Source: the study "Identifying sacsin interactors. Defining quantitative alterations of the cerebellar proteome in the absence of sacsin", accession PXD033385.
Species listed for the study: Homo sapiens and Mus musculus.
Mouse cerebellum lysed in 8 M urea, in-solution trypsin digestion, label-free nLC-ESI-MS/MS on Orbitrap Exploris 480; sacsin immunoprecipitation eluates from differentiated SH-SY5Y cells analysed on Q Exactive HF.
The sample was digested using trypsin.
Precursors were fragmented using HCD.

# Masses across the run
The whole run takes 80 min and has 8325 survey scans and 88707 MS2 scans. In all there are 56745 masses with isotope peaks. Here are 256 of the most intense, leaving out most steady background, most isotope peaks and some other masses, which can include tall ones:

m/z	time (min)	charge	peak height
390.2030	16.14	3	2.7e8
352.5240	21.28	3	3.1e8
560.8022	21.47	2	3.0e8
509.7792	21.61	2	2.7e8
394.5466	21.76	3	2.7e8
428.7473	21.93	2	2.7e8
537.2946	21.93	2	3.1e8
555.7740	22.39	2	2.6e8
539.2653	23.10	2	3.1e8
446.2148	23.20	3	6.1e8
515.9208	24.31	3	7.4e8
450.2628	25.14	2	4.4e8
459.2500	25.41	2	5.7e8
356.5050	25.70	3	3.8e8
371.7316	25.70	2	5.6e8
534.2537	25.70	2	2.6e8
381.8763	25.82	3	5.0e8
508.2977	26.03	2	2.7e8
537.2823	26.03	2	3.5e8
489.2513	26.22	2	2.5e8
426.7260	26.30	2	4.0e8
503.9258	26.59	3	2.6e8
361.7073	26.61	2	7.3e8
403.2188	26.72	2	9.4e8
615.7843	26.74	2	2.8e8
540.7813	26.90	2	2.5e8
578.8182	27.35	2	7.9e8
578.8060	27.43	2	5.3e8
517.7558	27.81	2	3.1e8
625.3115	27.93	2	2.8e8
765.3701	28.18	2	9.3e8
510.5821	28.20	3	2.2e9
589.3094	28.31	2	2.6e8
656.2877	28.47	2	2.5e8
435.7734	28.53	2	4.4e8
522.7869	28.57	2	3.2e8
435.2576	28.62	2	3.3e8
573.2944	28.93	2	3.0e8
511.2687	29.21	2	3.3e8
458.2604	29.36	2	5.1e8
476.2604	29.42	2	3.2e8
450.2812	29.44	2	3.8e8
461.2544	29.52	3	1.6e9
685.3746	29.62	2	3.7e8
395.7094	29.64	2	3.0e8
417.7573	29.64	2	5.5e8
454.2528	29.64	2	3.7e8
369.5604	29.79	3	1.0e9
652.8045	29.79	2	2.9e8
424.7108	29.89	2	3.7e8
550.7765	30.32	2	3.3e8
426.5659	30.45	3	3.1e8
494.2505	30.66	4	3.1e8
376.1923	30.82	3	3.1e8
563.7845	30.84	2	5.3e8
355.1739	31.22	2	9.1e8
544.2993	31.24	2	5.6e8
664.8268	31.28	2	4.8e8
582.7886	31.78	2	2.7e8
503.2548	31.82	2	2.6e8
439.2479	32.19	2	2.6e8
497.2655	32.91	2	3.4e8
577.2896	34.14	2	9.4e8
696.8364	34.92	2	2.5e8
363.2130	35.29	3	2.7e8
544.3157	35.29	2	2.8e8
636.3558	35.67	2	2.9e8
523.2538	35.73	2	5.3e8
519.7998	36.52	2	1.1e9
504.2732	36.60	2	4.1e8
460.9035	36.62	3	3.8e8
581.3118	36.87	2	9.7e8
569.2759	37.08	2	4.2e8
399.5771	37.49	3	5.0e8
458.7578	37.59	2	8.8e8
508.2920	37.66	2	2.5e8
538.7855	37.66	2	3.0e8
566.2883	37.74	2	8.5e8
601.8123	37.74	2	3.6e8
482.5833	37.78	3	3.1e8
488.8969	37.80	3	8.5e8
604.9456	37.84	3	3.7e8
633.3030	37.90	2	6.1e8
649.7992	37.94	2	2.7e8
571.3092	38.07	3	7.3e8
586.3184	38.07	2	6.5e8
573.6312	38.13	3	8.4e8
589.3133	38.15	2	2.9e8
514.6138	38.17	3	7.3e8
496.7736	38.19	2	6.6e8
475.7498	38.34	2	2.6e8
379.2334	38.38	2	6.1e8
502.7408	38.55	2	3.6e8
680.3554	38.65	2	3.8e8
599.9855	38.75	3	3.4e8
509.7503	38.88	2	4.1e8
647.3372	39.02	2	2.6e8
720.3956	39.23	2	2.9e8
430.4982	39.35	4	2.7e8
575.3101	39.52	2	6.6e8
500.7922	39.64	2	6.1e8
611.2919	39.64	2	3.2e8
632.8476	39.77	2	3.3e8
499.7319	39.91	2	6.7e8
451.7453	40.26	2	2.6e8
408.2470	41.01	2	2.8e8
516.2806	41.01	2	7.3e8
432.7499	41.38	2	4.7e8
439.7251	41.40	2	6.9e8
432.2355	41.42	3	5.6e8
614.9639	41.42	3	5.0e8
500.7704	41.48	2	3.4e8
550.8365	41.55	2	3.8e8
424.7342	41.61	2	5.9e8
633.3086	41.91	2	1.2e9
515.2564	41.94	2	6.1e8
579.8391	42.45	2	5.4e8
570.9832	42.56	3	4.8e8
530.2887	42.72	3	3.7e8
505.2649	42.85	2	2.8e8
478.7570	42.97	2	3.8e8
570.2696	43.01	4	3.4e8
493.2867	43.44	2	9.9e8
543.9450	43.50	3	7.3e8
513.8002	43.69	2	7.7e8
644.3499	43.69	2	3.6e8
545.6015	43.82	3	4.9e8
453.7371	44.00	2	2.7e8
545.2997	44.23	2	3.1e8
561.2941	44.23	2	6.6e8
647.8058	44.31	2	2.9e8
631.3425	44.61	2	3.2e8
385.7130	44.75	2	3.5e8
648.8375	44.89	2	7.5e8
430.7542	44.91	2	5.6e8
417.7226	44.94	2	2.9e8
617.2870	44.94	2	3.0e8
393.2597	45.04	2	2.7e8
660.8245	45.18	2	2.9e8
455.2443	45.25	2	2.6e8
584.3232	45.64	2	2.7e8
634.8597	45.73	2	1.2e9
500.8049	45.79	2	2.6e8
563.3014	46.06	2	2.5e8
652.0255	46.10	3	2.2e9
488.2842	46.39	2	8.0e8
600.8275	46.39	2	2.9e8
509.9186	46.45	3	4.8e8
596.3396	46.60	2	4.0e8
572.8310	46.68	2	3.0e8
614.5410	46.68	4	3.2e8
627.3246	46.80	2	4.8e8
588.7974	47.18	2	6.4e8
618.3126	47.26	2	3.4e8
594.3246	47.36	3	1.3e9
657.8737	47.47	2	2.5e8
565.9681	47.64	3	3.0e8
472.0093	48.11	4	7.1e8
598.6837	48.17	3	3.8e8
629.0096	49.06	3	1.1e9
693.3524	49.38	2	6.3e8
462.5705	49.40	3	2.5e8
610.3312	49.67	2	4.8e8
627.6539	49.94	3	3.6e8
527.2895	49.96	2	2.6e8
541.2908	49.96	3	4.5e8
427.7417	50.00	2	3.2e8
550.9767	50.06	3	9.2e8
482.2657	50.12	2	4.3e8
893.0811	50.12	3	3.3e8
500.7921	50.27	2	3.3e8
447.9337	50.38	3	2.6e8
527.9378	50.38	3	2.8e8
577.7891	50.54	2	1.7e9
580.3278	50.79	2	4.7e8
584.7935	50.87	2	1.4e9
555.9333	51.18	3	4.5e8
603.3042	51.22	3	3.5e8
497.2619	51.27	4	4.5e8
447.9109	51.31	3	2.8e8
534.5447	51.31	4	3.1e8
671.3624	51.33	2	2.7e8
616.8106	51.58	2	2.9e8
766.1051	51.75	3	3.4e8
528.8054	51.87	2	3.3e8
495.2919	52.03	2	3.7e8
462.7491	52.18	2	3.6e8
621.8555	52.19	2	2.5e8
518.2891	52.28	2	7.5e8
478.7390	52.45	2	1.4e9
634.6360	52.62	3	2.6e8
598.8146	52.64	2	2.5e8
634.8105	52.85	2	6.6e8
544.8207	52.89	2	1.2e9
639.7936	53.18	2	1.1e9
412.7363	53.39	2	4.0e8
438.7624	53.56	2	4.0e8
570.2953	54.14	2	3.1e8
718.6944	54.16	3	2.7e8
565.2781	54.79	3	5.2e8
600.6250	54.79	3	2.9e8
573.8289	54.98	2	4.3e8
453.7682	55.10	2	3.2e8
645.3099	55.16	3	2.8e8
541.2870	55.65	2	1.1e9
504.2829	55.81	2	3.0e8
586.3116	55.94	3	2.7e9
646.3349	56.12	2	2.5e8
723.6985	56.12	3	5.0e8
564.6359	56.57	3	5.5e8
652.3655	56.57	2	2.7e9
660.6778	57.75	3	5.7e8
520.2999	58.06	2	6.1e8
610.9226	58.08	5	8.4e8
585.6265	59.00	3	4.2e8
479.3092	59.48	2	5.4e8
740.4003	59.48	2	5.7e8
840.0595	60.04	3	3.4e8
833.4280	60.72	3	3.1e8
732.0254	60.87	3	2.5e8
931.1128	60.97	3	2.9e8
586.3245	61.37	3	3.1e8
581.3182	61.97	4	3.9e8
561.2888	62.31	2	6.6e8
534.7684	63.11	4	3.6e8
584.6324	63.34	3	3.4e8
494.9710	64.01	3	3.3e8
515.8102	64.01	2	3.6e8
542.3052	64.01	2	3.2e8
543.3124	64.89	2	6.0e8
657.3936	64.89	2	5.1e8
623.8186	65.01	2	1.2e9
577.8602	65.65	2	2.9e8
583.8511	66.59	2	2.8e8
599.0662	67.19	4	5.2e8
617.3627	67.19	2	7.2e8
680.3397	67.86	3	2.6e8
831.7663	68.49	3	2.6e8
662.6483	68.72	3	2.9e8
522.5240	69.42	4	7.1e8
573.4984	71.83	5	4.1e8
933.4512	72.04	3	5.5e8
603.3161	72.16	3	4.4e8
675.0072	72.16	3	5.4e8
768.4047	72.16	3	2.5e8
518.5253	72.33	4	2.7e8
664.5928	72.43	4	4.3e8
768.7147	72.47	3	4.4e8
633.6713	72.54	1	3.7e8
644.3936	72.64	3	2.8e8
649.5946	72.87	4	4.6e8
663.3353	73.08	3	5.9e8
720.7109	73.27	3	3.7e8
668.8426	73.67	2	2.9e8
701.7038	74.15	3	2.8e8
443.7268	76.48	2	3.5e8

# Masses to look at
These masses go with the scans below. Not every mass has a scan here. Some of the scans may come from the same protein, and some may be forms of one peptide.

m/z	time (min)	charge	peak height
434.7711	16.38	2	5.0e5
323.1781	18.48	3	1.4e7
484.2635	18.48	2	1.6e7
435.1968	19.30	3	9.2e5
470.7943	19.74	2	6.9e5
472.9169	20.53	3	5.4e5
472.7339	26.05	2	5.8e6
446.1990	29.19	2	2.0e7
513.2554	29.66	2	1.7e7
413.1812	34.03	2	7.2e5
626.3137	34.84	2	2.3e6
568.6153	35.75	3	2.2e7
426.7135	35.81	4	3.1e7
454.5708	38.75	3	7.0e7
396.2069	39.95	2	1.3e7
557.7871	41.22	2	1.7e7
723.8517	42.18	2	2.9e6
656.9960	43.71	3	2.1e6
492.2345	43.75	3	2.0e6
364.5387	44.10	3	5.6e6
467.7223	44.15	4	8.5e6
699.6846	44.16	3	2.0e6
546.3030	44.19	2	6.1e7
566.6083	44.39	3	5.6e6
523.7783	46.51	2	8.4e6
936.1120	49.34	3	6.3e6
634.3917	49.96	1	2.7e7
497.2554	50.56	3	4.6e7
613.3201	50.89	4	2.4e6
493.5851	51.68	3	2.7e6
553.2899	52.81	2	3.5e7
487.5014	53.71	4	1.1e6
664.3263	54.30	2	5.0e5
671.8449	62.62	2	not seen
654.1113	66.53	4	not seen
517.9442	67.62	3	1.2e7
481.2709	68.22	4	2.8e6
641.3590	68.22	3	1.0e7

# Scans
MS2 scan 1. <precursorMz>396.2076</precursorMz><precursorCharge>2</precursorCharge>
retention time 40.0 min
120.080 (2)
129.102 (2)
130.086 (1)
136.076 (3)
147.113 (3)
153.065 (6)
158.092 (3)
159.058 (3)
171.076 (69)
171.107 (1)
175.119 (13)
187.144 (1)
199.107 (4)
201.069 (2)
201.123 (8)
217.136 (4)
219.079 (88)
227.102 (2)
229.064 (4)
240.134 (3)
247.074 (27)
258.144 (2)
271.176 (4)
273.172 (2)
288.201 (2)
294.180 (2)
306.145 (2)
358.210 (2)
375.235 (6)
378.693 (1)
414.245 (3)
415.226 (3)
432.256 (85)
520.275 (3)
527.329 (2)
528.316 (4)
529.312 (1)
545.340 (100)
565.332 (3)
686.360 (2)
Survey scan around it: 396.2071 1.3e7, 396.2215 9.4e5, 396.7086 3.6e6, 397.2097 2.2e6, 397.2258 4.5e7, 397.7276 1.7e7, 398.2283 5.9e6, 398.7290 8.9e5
Matches:
1. DMLGSLR	99%
Source protein: Cdc42 effector protein 4 (Cdc42ep4, Q9JM96)
Annotated peaks: 175.12 = y1, 288.20 = y2, 375.24 = y3, 432.26 = y4, 545.34 = y5, 273.17 = y5++, 247.07 = b2, 158.09 = y1-NH3, 271.18 = y2-NH3, 358.21 = y3-NH3, 414.25 = y4-H2O, 415.23 = y4-NH3, 527.33 = y5-H2O, 528.32 = y5-NH3, 229.06 = b2-H2O, 219.08 = a2, 201.12 = SL internal, 240.13 = LGS-H2O internal, 258.14 = LGS internal

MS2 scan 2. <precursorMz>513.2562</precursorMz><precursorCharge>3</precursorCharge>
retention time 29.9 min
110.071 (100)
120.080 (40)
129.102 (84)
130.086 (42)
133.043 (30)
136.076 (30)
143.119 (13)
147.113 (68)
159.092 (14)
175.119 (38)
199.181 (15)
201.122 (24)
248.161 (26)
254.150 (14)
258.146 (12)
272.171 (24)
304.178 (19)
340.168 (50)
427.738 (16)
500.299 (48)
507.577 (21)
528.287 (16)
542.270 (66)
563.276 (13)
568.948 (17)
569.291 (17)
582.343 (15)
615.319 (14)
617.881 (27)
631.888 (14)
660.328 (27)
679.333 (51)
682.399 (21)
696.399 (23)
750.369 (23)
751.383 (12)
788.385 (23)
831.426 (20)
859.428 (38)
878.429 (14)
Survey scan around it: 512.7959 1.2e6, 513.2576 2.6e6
Matches:
1. RFPVC[+57.0215]QAHGYFR	90%
Source protein: Serine/threonine-protein kinase STK11 (Stk11, Q9WTK7)
Annotated peaks: 175.12 = y1, 542.27 = y4, 679.33 = y5, 340.17 = y5++, 750.37 = y6, 878.43 = y7, 304.18 = b2, 201.12 = b3++, 500.30 = b4, 660.33 = b5, 788.39 = b6, 859.43 = b7, 831.43 = a7, 507.58 = p-NH3+++, 110.07 = imm(H), 120.08 = imm(F), 133.04 = imm(C(cam)), 136.08 = imm(Y)

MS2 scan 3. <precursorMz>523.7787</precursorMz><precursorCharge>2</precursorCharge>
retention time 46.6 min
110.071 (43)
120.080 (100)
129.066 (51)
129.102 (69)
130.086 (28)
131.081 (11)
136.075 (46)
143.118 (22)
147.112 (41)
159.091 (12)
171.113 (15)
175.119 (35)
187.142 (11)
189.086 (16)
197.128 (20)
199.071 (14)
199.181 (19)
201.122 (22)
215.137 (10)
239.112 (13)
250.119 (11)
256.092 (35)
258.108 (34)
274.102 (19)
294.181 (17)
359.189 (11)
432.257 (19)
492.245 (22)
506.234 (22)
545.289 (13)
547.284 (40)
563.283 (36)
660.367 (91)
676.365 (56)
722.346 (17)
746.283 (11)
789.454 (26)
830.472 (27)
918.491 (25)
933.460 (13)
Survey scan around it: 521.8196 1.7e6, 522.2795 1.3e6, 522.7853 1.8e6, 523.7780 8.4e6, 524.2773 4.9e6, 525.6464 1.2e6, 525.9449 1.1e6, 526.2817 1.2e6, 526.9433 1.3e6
Matches:
1. GAEILADT[-18.0106]FK	65%
2. GAEILAD[-18.0106]TFK	25%
The fragments leave the site open.
Source protein: N(G),N(G)-dimethylarginine dimethylaminohydrolase 1 (Ddah1, Q9CWS0)
Annotated peaks (best match): 147.11 = y1, 294.18 = y2, 492.25 = y4, 563.28 = y5, 676.37 = y6, 789.45 = y7, 918.49 = y8, 129.07 = b2, 258.11 = b3, 129.10 = y1-H2O, 130.09 = y1-NH3, 120.08 = imm(F)

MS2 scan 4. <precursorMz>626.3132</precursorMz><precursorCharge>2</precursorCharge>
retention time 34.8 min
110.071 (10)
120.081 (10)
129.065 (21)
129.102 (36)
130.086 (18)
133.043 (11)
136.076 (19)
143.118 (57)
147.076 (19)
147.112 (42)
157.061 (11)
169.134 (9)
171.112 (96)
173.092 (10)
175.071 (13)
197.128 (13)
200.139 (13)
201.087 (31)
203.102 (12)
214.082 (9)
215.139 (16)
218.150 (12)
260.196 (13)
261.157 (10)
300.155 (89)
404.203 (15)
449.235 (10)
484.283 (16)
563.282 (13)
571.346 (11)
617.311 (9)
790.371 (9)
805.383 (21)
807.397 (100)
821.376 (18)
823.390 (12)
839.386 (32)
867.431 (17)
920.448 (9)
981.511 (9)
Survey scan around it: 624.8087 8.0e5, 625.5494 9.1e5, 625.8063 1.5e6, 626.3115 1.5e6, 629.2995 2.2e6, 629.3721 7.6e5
Matches:
1. LGELQSAYDGAK	90%
Source protein: Unconventional myosin-XVIIIb (MYO18B, Q8IUG5, Homo sapiens)
Annotated peaks: 147.11 = y1, 218.15 = y2, 839.39 = y8, 171.11 = b2, 300.16 = b3, 129.10 = y1-H2O, 130.09 = y1-NH3, 200.14 = y2-H2O, 821.38 = y8-H2O, 143.12 = a2, 617.31 = p-H2O++, 129.07 = GA internal, 136.08 = imm(Y)

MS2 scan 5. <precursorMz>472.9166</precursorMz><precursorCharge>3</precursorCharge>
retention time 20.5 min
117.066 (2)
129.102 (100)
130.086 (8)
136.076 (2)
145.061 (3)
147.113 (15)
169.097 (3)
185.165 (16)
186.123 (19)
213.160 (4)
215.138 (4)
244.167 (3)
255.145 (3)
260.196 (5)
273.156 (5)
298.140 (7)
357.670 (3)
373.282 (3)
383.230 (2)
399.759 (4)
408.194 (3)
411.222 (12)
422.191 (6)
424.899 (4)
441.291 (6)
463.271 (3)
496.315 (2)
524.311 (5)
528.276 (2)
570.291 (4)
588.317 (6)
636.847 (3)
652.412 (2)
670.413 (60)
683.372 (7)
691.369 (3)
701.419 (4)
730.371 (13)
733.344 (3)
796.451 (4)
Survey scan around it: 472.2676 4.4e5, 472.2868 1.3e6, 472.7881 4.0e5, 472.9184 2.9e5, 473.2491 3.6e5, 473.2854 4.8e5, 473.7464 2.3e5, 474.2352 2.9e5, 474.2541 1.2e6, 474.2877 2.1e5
Matches:
1. SGPSMSSLRPNRK	90%
Source protein: Isoform 3 of Elongation factor 1-delta (Eef1d, P57776-3) (or a close relative)
Annotated peaks: 147.11 = y1, 670.41 = y5, 588.32 = y10++, 636.85 = y11++, 424.90 = y11+++, 145.06 = b2, 129.10 = y1-H2O, 130.09 = y1-NH3, 117.07 = a2
Probable co-eluting peptide: SGKPAELLK (2+, m/z 471.78): 260.20 = y2, 273.16 = b3, 373.28 = y3, 570.29 = b6, 683.37 = b7

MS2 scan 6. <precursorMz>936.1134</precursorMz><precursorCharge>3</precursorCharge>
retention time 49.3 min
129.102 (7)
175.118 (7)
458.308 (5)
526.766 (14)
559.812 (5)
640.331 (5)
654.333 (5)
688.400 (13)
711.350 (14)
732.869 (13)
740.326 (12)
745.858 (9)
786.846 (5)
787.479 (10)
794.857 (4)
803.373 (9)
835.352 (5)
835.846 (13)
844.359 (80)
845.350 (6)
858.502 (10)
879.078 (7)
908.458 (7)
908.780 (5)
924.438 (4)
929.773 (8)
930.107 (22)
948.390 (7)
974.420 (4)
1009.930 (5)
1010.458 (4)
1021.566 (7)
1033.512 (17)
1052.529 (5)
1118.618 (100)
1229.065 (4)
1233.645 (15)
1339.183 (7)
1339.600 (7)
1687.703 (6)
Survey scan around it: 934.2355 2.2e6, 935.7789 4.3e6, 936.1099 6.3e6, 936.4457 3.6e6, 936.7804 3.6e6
Matches:
1. M[+15.9949]AAAAEEAAAAGPRSGGDAGGGGGPGGRGPGPR	25%
Annotated peaks: 175.12 = y1, 974.42 = b11, 930.11 = p-H2O+++

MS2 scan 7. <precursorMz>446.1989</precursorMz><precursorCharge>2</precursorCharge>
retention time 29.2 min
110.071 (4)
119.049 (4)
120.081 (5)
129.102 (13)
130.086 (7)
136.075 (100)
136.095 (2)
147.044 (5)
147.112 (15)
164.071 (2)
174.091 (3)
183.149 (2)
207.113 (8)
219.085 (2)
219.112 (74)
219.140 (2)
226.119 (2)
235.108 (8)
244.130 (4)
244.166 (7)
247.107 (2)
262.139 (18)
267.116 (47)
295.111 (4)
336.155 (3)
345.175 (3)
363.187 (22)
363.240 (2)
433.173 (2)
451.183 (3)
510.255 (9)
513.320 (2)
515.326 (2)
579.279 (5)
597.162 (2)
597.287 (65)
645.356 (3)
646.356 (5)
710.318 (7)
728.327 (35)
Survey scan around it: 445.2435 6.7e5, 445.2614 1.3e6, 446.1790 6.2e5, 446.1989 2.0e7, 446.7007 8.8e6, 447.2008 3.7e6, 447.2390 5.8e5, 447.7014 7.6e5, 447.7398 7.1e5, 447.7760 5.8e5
Matches:
1. YMSFTDK	99%
Source protein: Serine/threonine-protein kinase PAK 1 (Pak1, O88643)
Annotated peaks: 147.11 = y1, 262.14 = y2, 363.19 = y3, 510.26 = y4, 597.29 = y5, 728.33 = y6, 295.11 = b2, 129.10 = y1-H2O, 130.09 = y1-NH3, 244.13 = y2-H2O, 345.18 = y3-H2O, 579.28 = y5-H2O, 710.32 = y6-H2O, 267.12 = a2, 207.11 = SF-CO internal, 235.11 = SF internal, 336.16 = SFT internal, 451.18 = SFTD internal, 120.08 = imm(F), 136.08 = imm(Y)

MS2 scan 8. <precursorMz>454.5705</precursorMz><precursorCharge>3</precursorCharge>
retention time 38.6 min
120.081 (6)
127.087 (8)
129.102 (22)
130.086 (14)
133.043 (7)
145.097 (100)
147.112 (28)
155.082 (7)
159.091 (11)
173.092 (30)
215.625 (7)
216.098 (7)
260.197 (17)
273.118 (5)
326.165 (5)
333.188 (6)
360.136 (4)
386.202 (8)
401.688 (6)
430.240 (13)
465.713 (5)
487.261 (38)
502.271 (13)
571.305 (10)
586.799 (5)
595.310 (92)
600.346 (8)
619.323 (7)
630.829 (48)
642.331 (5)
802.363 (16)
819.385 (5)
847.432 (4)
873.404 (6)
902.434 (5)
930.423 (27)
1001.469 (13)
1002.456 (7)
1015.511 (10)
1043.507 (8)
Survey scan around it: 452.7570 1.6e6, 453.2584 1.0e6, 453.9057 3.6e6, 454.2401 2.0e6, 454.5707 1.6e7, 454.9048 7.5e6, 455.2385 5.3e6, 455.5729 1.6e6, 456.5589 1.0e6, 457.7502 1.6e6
Matches:
1. TAWRLDC[+57.0215]AQLK	99%
Source protein: 2',3'-cyclic-nucleotide 3'-phosphodiesterase (Cnp, P16330)
Annotated peaks: 147.11 = y1, 260.20 = y2, 619.32 = y5, 847.43 = y7, 502.27 = y8++, 595.31 = y9++, 630.83 = y10++, 173.09 = b2, 129.10 = y1-H2O, 130.09 = y1-NH3, 586.80 = y9-NH3++, 155.08 = b2-H2O, 145.10 = a2, 360.14 = C[+57.0215]AQ internal, 133.04 = imm(C(cam)), 159.09 = imm(W)
Probable co-eluting peptide: NTGIIC[+57.0215]TIGPASR (3+, m/z 453.91): 216.10 = b2, 273.12 = b3, 333.19 = y3, 386.20 = b4, 430.24 = y4, 487.26 = y5, 600.35 = y6

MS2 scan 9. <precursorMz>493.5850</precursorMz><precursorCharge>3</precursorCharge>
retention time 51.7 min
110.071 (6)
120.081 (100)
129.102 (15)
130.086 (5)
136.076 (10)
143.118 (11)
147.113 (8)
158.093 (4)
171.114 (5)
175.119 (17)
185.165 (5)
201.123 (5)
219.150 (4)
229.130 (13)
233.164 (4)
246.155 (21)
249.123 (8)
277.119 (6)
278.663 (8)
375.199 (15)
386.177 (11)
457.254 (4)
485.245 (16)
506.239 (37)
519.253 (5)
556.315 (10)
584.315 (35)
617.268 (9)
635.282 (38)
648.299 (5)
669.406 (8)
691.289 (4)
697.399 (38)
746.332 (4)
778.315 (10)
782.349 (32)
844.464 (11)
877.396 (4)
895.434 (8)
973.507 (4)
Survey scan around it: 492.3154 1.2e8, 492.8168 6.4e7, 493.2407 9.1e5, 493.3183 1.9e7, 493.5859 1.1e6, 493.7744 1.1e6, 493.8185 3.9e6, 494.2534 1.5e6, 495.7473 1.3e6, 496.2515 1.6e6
Matches:
1. DNRVVLFEMEAR	99%
Source protein: Copine-3 (Cpne3, Q8BT60)
Annotated peaks: 175.12 = y1, 246.16 = y2, 375.20 = y3, 506.24 = y4, 635.28 = y5, 782.35 = y6, 895.43 = y7, 386.18 = b3, 485.25 = b4, 584.32 = b5, 697.40 = b6, 844.46 = b7, 973.51 = b8, 158.09 = y1-NH3, 229.13 = y2-NH3, 617.27 = y5-H2O, 457.25 = a4, 669.41 = a6, 249.12 = FE-CO internal, 277.12 = FE internal, 120.08 = imm(F)

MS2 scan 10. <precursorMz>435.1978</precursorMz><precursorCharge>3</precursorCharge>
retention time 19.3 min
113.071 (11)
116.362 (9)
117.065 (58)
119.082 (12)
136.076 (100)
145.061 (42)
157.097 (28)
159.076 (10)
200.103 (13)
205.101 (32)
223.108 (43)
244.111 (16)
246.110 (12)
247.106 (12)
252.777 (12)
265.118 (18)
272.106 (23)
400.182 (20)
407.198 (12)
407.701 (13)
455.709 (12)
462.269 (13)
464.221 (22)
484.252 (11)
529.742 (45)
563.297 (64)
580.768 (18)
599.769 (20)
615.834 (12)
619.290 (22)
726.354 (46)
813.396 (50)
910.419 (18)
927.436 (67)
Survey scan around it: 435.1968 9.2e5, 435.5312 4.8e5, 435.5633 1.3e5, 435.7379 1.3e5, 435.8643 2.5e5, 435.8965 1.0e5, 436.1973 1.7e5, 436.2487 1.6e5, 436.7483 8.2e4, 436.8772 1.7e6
Matches:
1. SGTMNSYEMRK	99%
Source protein: Calpain-2 catalytic subunit (Capn2, O08529)
Annotated peaks: 563.30 = y4, 726.35 = y5, 813.40 = y6, 407.20 = y6++, 927.44 = y7, 464.22 = y7++, 529.74 = y8++, 145.06 = b2, 246.11 = b3, 910.42 = y7-NH3, 455.71 = y7-NH3++, 599.77 = y10-H2O++, 117.07 = a2, 159.08 = GT internal, 136.08 = imm(Y)

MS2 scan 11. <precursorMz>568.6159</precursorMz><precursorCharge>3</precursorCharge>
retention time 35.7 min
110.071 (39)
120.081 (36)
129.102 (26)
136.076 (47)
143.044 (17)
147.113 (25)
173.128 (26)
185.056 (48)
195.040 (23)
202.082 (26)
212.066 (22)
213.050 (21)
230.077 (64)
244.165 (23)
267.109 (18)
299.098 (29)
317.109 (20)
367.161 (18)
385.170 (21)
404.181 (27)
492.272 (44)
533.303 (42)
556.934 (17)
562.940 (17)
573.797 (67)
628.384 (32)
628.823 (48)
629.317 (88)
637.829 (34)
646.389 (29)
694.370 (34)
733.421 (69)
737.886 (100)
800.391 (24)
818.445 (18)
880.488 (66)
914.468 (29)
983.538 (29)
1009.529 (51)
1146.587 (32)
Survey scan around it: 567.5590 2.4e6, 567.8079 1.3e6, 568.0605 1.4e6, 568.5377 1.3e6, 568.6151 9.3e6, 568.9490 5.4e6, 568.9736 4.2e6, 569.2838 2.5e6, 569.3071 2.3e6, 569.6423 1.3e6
Matches:
1. DNSIQHEFSLTREK	99%
Source protein: Thy-1 membrane glycoprotein (Thy1, P01831)
Annotated peaks: 147.11 = y1, 533.30 = y4, 646.39 = y5, 733.42 = y6, 880.49 = y7, 1009.53 = y8, 1146.59 = y9, 573.80 = y9++, 637.83 = y10++, 694.37 = y11++, 737.89 = y12++, 230.08 = b2, 317.11 = b3, 129.10 = y1-H2O, 628.38 = y5-H2O, 628.82 = y10-H2O++, 629.32 = y10-NH3++, 212.07 = b2-H2O, 213.05 = b2-NH3, 299.10 = b3-H2O, 202.08 = a2, 562.94 = p-NH3+++, 267.11 = HE internal, 110.07 = imm(H), 120.08 = imm(F)

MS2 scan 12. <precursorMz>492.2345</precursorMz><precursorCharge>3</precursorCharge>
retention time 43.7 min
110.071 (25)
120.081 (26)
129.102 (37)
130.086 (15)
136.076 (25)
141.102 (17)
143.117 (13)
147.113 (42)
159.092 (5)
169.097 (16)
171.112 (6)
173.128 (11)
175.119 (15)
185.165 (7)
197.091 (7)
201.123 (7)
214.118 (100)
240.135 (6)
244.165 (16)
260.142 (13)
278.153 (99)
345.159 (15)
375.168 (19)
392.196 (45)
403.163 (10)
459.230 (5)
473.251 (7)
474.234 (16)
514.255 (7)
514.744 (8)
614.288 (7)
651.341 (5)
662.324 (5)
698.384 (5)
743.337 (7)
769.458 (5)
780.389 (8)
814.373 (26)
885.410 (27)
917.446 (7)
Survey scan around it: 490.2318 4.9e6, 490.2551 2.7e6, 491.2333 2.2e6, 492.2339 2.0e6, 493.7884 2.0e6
Matches:
1. DNSIQHEFS[+27.9949]LTR	30%
2. DNSIQHEFSLT[+27.9949]R	10%
3. ISSENSNPEQELK	10%
Source protein: Thy-1 membrane glycoprotein (Thy1, P01831), if the peptide is right
Annotated peaks (best match): 175.12 = y1, 651.34 = y5, 780.39 = y6, 917.45 = y7, 459.23 = y7++, 514.26 = y8-H2O++, 514.74 = y8-NH3++, 110.07 = imm(H), 120.08 = imm(F)

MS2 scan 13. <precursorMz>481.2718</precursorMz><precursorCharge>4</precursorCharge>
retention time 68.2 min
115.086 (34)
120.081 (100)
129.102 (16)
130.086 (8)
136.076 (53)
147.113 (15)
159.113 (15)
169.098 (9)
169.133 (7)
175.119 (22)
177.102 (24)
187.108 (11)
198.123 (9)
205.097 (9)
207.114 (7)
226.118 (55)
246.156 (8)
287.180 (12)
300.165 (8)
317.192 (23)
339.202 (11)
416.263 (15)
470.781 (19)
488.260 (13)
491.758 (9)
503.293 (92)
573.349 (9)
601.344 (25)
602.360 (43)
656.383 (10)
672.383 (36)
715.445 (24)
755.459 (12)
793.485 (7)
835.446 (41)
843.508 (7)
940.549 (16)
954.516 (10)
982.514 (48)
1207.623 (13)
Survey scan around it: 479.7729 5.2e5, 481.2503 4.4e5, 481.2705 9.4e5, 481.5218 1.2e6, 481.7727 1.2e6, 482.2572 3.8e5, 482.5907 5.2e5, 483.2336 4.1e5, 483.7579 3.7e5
Matches:
1. FRPSIAYFPQIVSVAAR	99%
Source protein: Isochorismatase domain-containing protein 2A (Isoc2a, P85094)
Annotated peaks: 175.12 = y1, 246.16 = y2, 317.19 = y3, 416.26 = y4, 503.29 = y5, 602.36 = y6, 715.45 = y7, 843.51 = y8, 940.55 = y9, 470.78 = y9++, 488.26 = b4, 601.34 = b5, 672.38 = b6, 835.45 = b7, 982.51 = b8, 491.76 = b8++, 1207.62 = b10, 300.17 = y3-NH3, 573.35 = a5, 954.52 = a8, 159.11 = VS-CO internal, 169.10 = VS-H2O internal, 187.11 = VS internal, 198.12 = PQ-CO internal, 226.12 = PQ internal, 339.20 = PQI internal, 120.08 = imm(F), 136.08 = imm(Y)

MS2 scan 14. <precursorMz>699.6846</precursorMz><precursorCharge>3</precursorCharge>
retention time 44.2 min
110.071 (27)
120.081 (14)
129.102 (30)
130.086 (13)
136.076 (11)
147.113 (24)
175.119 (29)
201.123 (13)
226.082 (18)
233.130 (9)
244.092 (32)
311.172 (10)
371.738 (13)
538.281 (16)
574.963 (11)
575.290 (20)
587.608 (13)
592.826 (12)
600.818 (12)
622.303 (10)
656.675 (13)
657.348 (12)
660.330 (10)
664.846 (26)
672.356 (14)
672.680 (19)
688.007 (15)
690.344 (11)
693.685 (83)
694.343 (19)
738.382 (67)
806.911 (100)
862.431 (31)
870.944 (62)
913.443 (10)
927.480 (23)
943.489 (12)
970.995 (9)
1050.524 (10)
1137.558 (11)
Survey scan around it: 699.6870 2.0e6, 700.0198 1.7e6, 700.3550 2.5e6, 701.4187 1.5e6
Matches:
1. ENIQHFQAEEEANLLRR	99%
Source protein: Serine/threonine-protein kinase TAO1 (Taok1, Q5F2E8)
Annotated peaks: 175.12 = y1, 371.74 = y6++, 600.82 = y10++, 664.85 = y11++, 738.38 = y12++, 806.91 = y13++, 870.94 = y14++, 927.48 = y15++, 656.68 = y16+++, 244.09 = b2, 622.30 = b5, 862.43 = y14-NH3++, 226.08 = b2-H2O, 693.69 = p-H2O+++, 110.07 = imm(H), 120.08 = imm(F)

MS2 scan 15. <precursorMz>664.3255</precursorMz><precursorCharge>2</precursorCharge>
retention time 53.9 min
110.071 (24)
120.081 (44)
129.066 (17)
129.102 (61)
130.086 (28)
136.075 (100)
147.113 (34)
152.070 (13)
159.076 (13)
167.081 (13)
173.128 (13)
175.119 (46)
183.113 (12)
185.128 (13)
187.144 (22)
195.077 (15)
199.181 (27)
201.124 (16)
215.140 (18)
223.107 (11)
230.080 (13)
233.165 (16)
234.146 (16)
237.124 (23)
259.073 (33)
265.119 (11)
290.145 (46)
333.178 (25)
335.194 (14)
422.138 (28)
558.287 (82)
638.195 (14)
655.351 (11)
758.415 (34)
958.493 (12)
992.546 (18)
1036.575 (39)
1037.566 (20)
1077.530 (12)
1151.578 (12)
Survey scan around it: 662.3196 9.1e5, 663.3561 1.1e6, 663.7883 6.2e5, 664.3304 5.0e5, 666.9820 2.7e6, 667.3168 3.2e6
Matches: no peptide assigned

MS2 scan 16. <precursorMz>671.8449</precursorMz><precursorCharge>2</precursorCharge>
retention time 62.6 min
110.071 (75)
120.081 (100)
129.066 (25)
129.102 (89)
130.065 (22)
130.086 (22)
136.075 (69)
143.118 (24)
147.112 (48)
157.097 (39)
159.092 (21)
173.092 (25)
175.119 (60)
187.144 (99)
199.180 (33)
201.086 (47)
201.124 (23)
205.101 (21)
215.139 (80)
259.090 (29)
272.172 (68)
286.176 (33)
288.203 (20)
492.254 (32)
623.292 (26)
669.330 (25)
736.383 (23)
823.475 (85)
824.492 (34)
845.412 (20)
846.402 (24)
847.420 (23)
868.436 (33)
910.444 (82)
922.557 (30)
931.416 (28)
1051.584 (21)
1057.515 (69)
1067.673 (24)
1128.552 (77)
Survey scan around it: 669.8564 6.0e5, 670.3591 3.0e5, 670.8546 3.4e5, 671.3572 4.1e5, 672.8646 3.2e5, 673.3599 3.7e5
Matches:
1. TLAFSSIMPGYR	99%
Source protein: 1-phosphatidylinositol 4,5-bisphosphate phosphodiesterase eta-2 (Plch2, A2AP18)
Annotated peaks: 175.12 = y1, 492.25 = y4, 623.29 = y5, 736.38 = y6, 910.44 = y8, 1057.52 = y9, 1128.55 = y10, 215.14 = b2, 286.18 = b3, 187.14 = a2, 201.12 = SI internal, 120.08 = imm(F), 136.08 = imm(Y)

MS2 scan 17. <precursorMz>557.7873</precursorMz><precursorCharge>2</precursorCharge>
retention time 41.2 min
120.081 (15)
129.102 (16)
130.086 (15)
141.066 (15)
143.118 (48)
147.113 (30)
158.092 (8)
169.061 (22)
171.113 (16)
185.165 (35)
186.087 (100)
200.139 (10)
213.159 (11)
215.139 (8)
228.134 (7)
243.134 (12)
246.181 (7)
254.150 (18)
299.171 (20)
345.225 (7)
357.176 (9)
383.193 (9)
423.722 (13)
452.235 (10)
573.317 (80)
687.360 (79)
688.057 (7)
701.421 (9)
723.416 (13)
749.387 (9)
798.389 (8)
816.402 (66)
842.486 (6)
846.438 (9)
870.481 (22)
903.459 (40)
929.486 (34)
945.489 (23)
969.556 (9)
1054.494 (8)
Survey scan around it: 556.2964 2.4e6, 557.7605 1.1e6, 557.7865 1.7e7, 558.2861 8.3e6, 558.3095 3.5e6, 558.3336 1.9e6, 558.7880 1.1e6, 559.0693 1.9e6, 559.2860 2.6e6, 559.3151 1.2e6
Matches:
1. ANLENPMRLG	99%
Source protein: Pyruvate dehydrogenase protein X component, mitochondrial (Pdhx, Q8BKZ9)
Annotated peaks: 345.23 = y3, 573.32 = y5, 687.36 = y6, 816.40 = y7, 929.49 = y8, 186.09 = b2, 299.17 = b3, 171.11 = y2-H2O, 798.39 = y7-H2O, 169.06 = b2-NH3, 158.09 = a2, 200.14 = NL-CO internal, 215.14 = LE-CO internal, 228.13 = NL internal, 243.13 = LE internal, 357.18 = NLE internal

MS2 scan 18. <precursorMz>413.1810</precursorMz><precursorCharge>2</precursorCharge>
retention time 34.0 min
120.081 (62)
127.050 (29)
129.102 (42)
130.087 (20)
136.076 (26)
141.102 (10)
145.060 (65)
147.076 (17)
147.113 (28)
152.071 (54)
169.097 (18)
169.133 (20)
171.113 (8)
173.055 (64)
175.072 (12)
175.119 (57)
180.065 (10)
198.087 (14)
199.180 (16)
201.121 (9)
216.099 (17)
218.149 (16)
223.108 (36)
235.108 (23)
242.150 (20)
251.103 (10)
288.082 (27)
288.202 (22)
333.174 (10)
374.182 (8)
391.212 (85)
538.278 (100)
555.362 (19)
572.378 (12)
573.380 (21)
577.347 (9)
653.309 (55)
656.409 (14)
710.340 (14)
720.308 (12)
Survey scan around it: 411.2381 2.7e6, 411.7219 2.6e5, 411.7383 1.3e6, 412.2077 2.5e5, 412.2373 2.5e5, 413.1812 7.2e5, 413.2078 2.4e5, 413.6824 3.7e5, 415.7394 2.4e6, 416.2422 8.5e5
Matches:
1. DGDFCIR	98%
Source protein: Calpain-2 catalytic subunit (Capn2, O08529) (or a close relative)
Annotated peaks: 175.12 = y1, 288.20 = y2, 391.21 = y3, 538.28 = y4, 653.31 = y5, 173.06 = b2, 288.08 = b3, 374.18 = y3-NH3, 145.06 = a2, 120.08 = imm(F)

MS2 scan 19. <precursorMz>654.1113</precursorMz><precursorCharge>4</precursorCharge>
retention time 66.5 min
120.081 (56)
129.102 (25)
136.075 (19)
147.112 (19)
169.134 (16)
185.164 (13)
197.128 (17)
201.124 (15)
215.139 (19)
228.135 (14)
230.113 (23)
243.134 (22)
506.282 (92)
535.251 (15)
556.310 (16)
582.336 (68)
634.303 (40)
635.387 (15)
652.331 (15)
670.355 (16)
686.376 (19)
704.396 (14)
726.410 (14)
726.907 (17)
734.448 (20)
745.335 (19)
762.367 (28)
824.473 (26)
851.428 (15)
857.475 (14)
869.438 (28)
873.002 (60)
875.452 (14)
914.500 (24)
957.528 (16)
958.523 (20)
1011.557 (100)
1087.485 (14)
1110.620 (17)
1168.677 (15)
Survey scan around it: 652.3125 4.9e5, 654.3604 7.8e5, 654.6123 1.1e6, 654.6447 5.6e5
Matches:
1. EGPSSIVQAPPVLEVVPPLGRQESK	90%
Source protein: Cdc42 effector protein 4 (Cdc42ep4, Q9JM96)
Annotated peaks: 147.11 = y1, 914.50 = y8, 1011.56 = y9, 506.28 = y9++, 1110.62 = y10, 726.41 = y13++, 824.47 = y15++, 873.00 = y16++, 582.34 = y16+++, 869.44 = b9, 129.10 = y1-H2O, 652.33 = b7-H2O, 851.43 = b9-H2O, 169.13 = PV-CO internal, 197.13 = PV internal, 201.12 = SI internal, 215.14 = LE-CO internal, 228.14 = VQ internal, 243.13 = LE internal, 726.91 = y13++ isotope

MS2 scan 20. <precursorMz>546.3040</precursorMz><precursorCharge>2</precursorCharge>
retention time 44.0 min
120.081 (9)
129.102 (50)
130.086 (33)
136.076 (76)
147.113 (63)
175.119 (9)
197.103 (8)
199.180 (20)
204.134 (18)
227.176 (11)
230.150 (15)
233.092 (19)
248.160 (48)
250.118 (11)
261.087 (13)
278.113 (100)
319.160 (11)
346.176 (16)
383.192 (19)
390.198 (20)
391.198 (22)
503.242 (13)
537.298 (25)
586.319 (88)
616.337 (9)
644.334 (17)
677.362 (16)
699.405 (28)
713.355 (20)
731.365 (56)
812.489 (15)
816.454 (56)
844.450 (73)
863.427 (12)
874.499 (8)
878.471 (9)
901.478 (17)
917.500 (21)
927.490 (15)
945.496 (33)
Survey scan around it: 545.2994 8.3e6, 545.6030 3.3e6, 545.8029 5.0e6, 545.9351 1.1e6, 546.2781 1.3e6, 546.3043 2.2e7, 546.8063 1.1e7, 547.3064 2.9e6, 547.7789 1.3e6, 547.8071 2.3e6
Matches:
1. GRWMLSLTK	99%
Source protein: 2',3'-cyclic-nucleotide 3'-phosphodiesterase (Cnp, P16330)
Annotated peaks: 147.11 = y1, 248.16 = y2, 878.47 = y7, 644.33 = b5, 731.37 = b6, 844.45 = b7, 945.50 = b8, 129.10 = y1-H2O, 130.09 = y1-NH3, 230.15 = y2-H2O, 197.10 = b2-NH3, 713.36 = b6-H2O, 927.49 = b8-H2O, 616.34 = a5, 816.45 = a7, 917.50 = a8, 537.30 = p-H2O++

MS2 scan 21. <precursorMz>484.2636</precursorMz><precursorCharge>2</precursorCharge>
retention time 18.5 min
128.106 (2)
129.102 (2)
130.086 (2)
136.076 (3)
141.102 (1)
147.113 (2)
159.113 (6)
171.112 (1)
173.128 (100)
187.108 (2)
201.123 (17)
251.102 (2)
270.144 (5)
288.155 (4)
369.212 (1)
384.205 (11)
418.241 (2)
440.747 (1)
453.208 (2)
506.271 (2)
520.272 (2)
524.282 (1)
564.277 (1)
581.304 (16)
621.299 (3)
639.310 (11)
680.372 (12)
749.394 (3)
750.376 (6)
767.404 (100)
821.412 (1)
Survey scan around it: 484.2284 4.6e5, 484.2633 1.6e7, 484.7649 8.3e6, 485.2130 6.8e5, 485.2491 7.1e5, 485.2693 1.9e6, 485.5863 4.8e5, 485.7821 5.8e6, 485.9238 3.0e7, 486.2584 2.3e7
Matches:
1. SISVYRDK	99%
Source protein: Thy-1 membrane glycoprotein (Thy1, P01831)
Annotated peaks: 147.11 = y1, 418.24 = y3, 581.30 = y4, 680.37 = y5, 767.40 = y6, 384.21 = y6++, 440.75 = y7++, 201.12 = b2, 288.16 = b3, 821.41 = b7, 129.10 = y1-H2O, 130.09 = y1-NH3, 564.28 = y4-NH3, 749.39 = y6-H2O, 750.38 = y6-NH3, 270.14 = b3-H2O, 369.21 = b4-H2O, 173.13 = a2, 159.11 = SV-CO internal, 187.11 = SV internal, 506.27 = SVYR internal, 136.08 = imm(Y)

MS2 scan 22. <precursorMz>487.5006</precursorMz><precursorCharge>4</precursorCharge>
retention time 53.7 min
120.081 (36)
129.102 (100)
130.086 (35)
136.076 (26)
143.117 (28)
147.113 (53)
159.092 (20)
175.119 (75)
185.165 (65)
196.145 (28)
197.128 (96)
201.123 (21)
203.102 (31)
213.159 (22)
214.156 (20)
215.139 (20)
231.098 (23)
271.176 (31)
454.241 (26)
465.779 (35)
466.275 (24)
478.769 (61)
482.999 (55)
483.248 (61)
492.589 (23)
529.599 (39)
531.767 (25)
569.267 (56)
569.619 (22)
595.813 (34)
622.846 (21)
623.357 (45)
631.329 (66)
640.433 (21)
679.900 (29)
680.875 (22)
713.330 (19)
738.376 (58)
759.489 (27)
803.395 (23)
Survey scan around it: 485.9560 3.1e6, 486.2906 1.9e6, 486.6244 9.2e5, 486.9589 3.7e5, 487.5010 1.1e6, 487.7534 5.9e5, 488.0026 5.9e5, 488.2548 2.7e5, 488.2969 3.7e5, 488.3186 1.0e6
Matches:
1. QLTEDVAKLEREMEQK	90%
Source protein: Deubiquitinase OTUD6B (Otud6b, Q8K2H2)
Annotated peaks: 147.11 = y1, 531.77 = y8++, 595.81 = y9++, 631.33 = y10++, 680.88 = y11++, 454.24 = y11+++, 738.38 = y12++, 492.59 = y12+++, 129.10 = y1-H2O, 130.09 = y1-NH3, 569.27 = b5-H2O, 214.16 = a2, 483.00 = p-H2O++++, 483.25 = p-NH3++++

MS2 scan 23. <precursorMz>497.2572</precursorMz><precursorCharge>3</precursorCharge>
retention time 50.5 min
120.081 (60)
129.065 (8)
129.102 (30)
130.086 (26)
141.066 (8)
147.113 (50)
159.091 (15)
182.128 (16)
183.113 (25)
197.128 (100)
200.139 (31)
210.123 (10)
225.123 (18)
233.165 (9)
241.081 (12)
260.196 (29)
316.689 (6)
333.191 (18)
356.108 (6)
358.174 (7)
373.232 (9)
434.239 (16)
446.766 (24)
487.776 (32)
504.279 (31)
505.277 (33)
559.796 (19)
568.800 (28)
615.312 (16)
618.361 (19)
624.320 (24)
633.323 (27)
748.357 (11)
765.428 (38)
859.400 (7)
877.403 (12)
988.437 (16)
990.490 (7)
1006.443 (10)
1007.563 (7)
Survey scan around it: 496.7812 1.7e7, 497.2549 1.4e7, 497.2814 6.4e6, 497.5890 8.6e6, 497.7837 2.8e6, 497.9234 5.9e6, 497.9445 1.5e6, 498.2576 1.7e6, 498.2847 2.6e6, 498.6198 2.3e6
Matches:
1. [-18.0106]-ELEEDFIRSELK	70%
Source protein: Coactosin-like protein (Cotl1, Q9CQI6), if the peptide is right
Annotated peaks: 147.11 = y1, 260.20 = y2, 316.69 = y5++, 373.23 = y6++, 446.77 = y7++, 504.28 = y8++, 568.80 = y9++, 633.32 = y10++, 225.12 = b2, 129.10 = y1-H2O, 130.09 = y1-NH3, 559.80 = y9-H2O++, 624.32 = y10-H2O++, 197.13 = a2, 120.08 = imm(F)

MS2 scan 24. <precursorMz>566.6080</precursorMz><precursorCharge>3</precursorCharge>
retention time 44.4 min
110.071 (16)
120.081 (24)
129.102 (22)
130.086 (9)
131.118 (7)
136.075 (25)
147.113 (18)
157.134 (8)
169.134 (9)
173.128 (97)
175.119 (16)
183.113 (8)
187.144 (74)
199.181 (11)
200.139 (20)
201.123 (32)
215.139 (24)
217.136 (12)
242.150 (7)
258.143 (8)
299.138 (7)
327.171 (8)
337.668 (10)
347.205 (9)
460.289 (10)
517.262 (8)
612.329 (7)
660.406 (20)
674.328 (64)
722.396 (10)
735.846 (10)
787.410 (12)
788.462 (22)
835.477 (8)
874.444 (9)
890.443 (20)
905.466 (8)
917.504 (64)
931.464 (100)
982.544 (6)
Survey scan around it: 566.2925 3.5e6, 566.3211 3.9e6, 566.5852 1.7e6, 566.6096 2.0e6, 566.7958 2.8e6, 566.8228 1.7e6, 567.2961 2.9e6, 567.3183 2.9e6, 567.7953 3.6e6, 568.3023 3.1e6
Matches:
1. NLDDEEFLQQYRK	90%
Source protein: Phosducin-like protein (Pdcl, Q9DBX2)
Annotated peaks: 147.11 = y1, 722.40 = y5, 835.48 = y6, 982.54 = y7, 735.85 = y11++, 129.10 = y1-H2O, 130.09 = y1-NH3, 200.14 = a2, 120.08 = imm(F), 136.08 = imm(Y)

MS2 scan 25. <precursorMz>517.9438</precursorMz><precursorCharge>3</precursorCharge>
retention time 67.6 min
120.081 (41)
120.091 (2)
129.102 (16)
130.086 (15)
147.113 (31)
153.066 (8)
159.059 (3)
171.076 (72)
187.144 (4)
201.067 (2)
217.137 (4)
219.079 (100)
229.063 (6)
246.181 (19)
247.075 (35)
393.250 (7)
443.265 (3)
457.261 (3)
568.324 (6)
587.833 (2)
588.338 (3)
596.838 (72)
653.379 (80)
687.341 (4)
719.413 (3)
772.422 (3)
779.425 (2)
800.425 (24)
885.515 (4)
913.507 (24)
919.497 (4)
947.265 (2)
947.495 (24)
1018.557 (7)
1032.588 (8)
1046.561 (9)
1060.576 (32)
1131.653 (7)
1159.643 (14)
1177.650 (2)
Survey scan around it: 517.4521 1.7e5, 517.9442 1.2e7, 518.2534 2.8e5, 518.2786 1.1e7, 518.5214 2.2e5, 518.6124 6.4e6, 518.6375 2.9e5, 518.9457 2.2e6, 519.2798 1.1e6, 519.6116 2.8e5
Matches:
1. DMLGSLRDSALFVK	99%
Source protein: Cdc42 effector protein 4 (Cdc42ep4, Q9JM96)
Annotated peaks: 147.11 = y1, 246.18 = y2, 393.25 = y3, 779.43 = y7, 568.32 = y10++, 596.84 = y11++, 653.38 = y12++, 247.08 = b2, 129.10 = y1-H2O, 130.09 = y1-NH3, 587.83 = y11-H2O++, 229.06 = b2-H2O, 219.08 = a2, 120.08 = imm(F), 588.34 = y11-H2O++ isotope

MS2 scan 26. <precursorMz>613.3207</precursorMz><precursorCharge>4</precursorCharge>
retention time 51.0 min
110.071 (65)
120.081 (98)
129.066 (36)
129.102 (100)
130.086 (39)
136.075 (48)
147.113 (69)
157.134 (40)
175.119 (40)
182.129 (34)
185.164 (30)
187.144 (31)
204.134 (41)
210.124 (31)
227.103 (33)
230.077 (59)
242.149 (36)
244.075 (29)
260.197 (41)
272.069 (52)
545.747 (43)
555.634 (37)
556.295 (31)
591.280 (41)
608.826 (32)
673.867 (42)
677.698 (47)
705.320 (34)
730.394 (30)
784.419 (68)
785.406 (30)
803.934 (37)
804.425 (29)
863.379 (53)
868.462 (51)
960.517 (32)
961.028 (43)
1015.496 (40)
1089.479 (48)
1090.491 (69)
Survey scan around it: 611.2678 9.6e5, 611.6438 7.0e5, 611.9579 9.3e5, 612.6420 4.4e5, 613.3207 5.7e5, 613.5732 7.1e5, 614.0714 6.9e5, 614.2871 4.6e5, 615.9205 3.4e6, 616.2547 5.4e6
Matches:
1. EC[+57.0215]LQALEFLHSNQVIHRDIK	90%
Source protein: Serine/threonine-protein kinase PAK 1 (Pak1, O88643)
Annotated peaks: 147.11 = y1, 260.20 = y2, 673.87 = y11++, 803.93 = y13++, 868.46 = y14++, 960.52 = y16++, 129.10 = y1-H2O, 130.09 = y1-NH3, 272.07 = b2-H2O, 608.83 = p-H2O++++, 110.07 = imm(H), 120.08 = imm(F)

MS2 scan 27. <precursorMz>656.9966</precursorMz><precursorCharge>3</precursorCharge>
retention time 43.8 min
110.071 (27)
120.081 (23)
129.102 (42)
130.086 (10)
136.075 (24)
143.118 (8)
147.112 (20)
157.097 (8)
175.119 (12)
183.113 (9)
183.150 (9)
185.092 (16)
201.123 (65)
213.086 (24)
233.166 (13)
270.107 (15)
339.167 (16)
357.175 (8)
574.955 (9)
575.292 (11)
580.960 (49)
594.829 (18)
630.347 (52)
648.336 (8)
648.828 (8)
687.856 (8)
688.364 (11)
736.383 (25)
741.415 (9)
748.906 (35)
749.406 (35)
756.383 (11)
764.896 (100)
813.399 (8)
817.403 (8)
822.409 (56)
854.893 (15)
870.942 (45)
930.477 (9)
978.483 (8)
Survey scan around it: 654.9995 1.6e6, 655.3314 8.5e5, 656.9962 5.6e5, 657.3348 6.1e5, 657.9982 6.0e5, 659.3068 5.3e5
Matches:
1. DLPDGPDAPIDRQQYLR	99%
Source protein: Synaptosomal-associated protein 29 (Snap29, Q9ERB0)
Annotated peaks: 175.12 = y1, 594.83 = y9++, 630.35 = y10++, 687.86 = y11++, 736.38 = y12++, 764.90 = y13++, 822.41 = y14++, 870.94 = y15++, 580.96 = y15+++, 756.38 = y13-NH3++, 813.40 = y14-H2O++, 201.12 = a2, 185.09 = PD-CO internal, 213.09 = PD internal, 270.11 = PDG internal, 136.08 = imm(Y)

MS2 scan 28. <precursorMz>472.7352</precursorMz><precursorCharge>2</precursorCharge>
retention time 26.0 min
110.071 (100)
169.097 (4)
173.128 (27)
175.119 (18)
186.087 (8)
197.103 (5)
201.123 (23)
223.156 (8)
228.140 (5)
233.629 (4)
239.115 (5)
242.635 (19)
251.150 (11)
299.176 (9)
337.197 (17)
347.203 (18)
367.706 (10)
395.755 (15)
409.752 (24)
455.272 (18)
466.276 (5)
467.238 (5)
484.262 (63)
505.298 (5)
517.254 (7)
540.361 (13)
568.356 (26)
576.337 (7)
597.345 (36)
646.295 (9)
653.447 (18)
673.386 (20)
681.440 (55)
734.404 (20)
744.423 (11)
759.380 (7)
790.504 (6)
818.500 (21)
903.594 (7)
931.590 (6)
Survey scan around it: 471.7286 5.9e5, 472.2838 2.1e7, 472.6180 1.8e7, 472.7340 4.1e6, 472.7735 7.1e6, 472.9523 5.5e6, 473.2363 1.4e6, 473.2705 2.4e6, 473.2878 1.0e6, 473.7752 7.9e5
Compared with scan 17, this peptide measures about 170.10 Da lighter. Recurring here: scan 17's b2. Moved by the same mass: scan 17's y3 to 175.12 (y1 here), y6 to 517.25 (y4 here), y7 to 646.30 (y5 here), y8 to 759.38 (y6 here).
Matches:
1. ANLENPMR	90%
Source protein: Pyruvate dehydrogenase protein X component, mitochondrial (Pdhx, Q8BKZ9)
Annotated peaks: 175.12 = y1, 517.25 = y4, 646.30 = y5, 759.38 = y6, 186.09 = b2
Probable co-eluting peptide: GRLQILHIHTAR (3+, m/z 472.28): 347.20 = y3, 455.27 = b4, 484.26 = y4, 568.36 = b5, 597.35 = y5, 681.44 = b6, 734.40 = y6, 818.50 = b7

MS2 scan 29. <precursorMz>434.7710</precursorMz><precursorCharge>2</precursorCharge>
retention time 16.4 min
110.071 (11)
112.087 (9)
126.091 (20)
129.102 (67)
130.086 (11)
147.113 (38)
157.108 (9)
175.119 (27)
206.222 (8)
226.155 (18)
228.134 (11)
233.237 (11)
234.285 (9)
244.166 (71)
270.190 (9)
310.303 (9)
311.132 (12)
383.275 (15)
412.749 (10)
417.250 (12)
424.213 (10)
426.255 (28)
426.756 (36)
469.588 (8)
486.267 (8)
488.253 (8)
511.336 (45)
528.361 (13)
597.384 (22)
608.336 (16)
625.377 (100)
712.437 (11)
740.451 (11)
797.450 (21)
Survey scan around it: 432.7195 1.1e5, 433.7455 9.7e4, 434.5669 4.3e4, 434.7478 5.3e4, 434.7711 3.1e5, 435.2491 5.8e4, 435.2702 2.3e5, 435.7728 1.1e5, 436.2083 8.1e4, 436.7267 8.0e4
Matches:
1. RLLQNPK	99%
Source protein: Vacuolar protein sorting-associated protein 45 (Vps45, P97390) (or a close relative)
Annotated peaks: 147.11 = y1, 244.17 = y2, 486.27 = y4, 712.44 = y6, 270.19 = b2, 383.28 = b3, 511.34 = b4, 625.38 = b5, 129.10 = y1-H2O, 130.09 = y1-NH3, 226.16 = y2-H2O, 597.38 = a5, 426.26 = p-NH3++, 112.09 = imm(R-NH3)

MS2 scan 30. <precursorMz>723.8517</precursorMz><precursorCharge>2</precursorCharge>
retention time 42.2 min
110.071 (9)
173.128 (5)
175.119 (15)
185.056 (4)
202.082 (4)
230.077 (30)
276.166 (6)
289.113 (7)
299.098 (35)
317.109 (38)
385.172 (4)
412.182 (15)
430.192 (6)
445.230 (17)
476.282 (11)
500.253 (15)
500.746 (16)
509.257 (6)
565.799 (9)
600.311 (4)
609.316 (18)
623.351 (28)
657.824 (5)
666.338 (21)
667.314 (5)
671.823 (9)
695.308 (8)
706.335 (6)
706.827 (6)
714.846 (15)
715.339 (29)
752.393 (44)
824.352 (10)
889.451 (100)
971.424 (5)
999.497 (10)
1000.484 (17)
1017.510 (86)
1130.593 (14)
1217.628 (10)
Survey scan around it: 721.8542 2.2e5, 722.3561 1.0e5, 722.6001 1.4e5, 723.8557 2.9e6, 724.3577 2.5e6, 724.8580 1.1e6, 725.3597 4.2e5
Against scan 11, the neutral mass is about 257.14 Da lighter. Recurring here: scan 11's b2 and b3. Moved by the same mass: that scan's y4 to 276.17 (y2 here), y6 to 476.28 (y4 here), y7 to 623.35 (y5 here), y8 to 752.39 (y6 here), y9 to 889.45 (y7 here).
Matches:
1. DNSIQHEFSLTR	99%
Source protein: Thy-1 membrane glycoprotein (Thy1, P01831)
Annotated peaks: 175.12 = y1, 276.17 = y2, 476.28 = y4, 623.35 = y5, 752.39 = y6, 889.45 = y7, 445.23 = y7++, 1017.51 = y8, 509.26 = y8++, 1130.59 = y9, 565.80 = y9++, 1217.63 = y10, 609.32 = y10++, 666.34 = y11++, 230.08 = b2, 317.11 = b3, 430.19 = b4, 695.31 = b6, 824.35 = b7, 971.42 = b8, 999.50 = y8-H2O, 1000.48 = y8-NH3, 500.25 = y8-H2O++, 500.75 = y8-NH3++, 600.31 = y10-H2O++, 657.82 = y11-NH3++, 299.10 = b3-H2O, 412.18 = b4-H2O, 202.08 = a2, 289.11 = a3, 667.31 = a6, 714.85 = p-H2O++, 715.34 = p-NH3++, 110.07 = imm(H)

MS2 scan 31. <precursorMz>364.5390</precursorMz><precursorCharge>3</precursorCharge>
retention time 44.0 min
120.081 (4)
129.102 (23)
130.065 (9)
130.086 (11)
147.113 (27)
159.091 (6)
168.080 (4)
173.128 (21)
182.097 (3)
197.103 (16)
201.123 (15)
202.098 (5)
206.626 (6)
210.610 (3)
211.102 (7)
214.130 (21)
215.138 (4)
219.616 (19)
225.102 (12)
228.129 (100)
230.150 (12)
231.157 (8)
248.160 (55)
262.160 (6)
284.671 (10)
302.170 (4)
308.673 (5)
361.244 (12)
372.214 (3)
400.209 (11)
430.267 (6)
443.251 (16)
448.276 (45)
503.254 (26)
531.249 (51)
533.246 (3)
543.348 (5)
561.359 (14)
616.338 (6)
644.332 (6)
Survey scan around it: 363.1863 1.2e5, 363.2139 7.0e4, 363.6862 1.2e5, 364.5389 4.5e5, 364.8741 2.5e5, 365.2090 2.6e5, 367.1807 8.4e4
Same neutral mass as scan 20, in a different charge state and at about the same time. The peaks in common include that scan's b5, y1 and y2.
Matches:
1. GRWMLSLTK	99%
Source protein: 2',3'-cyclic-nucleotide 3'-phosphodiesterase (Cnp, P16330)
Annotated peaks: 147.11 = y1, 248.16 = y2, 361.24 = y3, 448.28 = y4, 561.36 = y5, 214.13 = b2, 400.21 = b3, 531.25 = b4, 644.33 = b5, 129.10 = y1-H2O, 130.09 = y1-NH3, 230.15 = y2-H2O, 430.27 = y4-H2O, 543.35 = y5-H2O, 197.10 = b2-NH3, 372.21 = a3, 503.25 = a4, 616.34 = a5, 173.13 = LS-CO internal, 201.12 = LS internal, 215.14 = LT internal, 302.17 = SLT internal, 159.09 = imm(W)

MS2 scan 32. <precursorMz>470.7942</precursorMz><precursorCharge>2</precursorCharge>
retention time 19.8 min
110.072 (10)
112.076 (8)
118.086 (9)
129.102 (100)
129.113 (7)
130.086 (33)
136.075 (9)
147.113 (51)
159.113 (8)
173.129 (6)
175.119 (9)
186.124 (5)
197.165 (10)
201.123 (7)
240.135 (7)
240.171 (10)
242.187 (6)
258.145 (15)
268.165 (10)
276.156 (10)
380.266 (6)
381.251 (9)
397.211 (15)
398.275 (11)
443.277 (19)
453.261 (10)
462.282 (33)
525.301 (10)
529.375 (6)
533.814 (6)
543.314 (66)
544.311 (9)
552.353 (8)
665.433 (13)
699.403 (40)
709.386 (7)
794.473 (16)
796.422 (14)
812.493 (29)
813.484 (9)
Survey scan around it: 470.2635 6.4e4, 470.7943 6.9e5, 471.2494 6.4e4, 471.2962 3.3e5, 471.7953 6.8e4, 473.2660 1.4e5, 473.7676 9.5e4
Matches:
1. KLK[+27.9949]PGLEK	90%
Source protein: 2',3'-cyclic-nucleotide 3'-phosphodiesterase (Cnp, P16330)
Annotated peaks: 147.11 = y1, 276.16 = y2, 543.31 = y5, 699.40 = y6, 812.49 = y7, 242.19 = b2, 398.28 = b3, 552.35 = b5, 665.43 = b6, 794.47 = b7, 129.10 = y1-H2O, 130.09 = y1-NH3, 258.15 = y2-H2O, 525.30 = y5-H2O, 380.27 = b3-H2O, 381.25 = b3-NH3, 268.17 = b5-NH3++, 462.28 = p-NH3++, 397.21 = PGLE internal

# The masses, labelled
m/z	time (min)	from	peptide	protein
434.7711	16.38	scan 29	RLLQNPK	Vps45 (or a close relative)
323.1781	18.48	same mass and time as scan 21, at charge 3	SISVYRDK	Thy1
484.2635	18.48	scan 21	SISVYRDK	Thy1
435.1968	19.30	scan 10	SGTMNSYEMRK	Capn2
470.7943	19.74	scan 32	KLK[+27.9949]PGLEK	Cnp
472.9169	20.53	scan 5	SGPSMSSLRPNRK	Eef1d (or a close relative)
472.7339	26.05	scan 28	ANLENPMR	Pdhx
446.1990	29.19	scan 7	YMSFTDK	Pak1
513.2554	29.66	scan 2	RFPVC[+57.0215]QAHGYFR	Stk11
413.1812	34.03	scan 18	DGDFCIR	Capn2 (or a close relative)
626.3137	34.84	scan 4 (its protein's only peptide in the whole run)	LGELQSAYDGAK	MYO18B (rests on one peptide)
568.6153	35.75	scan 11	DNSIQHEFSLTREK	Thy1
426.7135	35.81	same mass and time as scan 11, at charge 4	DNSIQHEFSLTREK	Thy1
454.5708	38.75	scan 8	TAWRLDC[+57.0215]AQLK	Cnp
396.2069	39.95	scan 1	DMLGSLR	Cdc42ep4
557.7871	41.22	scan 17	ANLENPMRLG	Pdhx
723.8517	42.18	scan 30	DNSIQHEFSLTR	Thy1
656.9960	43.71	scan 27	DLPDGPDAPIDRQQYLR	Snap29
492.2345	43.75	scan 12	DNSIQHEFS[+27.9949]LTR (only a guess)	Thy1, if the peptide is right
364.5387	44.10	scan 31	GRWMLSLTK	Cnp
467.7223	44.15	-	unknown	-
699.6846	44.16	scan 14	ENIQHFQAEEEANLLRR	Taok1
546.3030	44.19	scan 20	GRWMLSLTK	Cnp
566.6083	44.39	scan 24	NLDDEEFLQQYRK	Pdcl
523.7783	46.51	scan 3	GAEILADT[-18.0106]FK (site uncertain)	Ddah1
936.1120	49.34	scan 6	M[+15.9949]AAAAEEAAAAGPRSGGDAGGGGGPGGRGPGPR (only a guess)	-
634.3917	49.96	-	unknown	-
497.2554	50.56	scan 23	[-18.0106]-ELEEDFIRSELK (uncertain)	Cotl1, if the peptide is right
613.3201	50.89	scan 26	EC[+57.0215]LQALEFLHSNQVIHRDIK	Pak1
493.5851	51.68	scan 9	DNRVVLFEMEAR	Cpne3
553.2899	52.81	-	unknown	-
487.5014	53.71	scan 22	QLTEDVAKLEREMEQK	Otud6b
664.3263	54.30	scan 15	unknown	-
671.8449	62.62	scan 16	TLAFSSIMPGYR	Plch2
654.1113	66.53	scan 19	EGPSSIVQAPPVLEVVPPLGRQESK	Cdc42ep4
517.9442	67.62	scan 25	DMLGSLRDSALFVK	Cdc42ep4
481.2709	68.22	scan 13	FRPSIAYFPQIVSVAAR	Isoc2a
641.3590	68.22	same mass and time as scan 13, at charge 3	FRPSIAYFPQIVSVAAR	Isoc2a

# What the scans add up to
- Scans 1, 19 and 25: 3 peptides of Cdc42 effector protein 4 (Cdc42ep4, Q9JM96). These scans cover residues 99-112 and 236-260 of its 349 residues.
- Scans 7 and 26: 2 peptides of Serine/threonine-protein kinase PAK 1 (Pak1, O88643). These scans cover residues 142-148 and 372-391 of its 545 residues.
- Scans 8, 20, 31 and 32: 3 peptides of 2',3'-cyclic-nucleotide 3'-phosphodiesterase (Cnp, P16330). These scans cover residues 151-161, 175-182 and 377-385 of its 420 residues.
- Scans 10 and 18: 2 peptides of Calpain-2 catalytic subunit (Capn2, O08529). These scans cover residues 494-500 and 619-629 of its 700 residues. 1 of the peptides could also come from a close relative.
- Scans 11, 21 and 30: 3 peptides of Thy-1 membrane glycoprotein (Thy1, P01831). These scans cover residues 46-59 and 120-127 of its 162 residues. Scan 12 may belong here too.
- Scans 17 and 28: 2 peptides of Pyruvate dehydrogenase protein X component, mitochondrial (Pdhx, Q8BKZ9). These scans cover residues 492-501 of its 501 residues.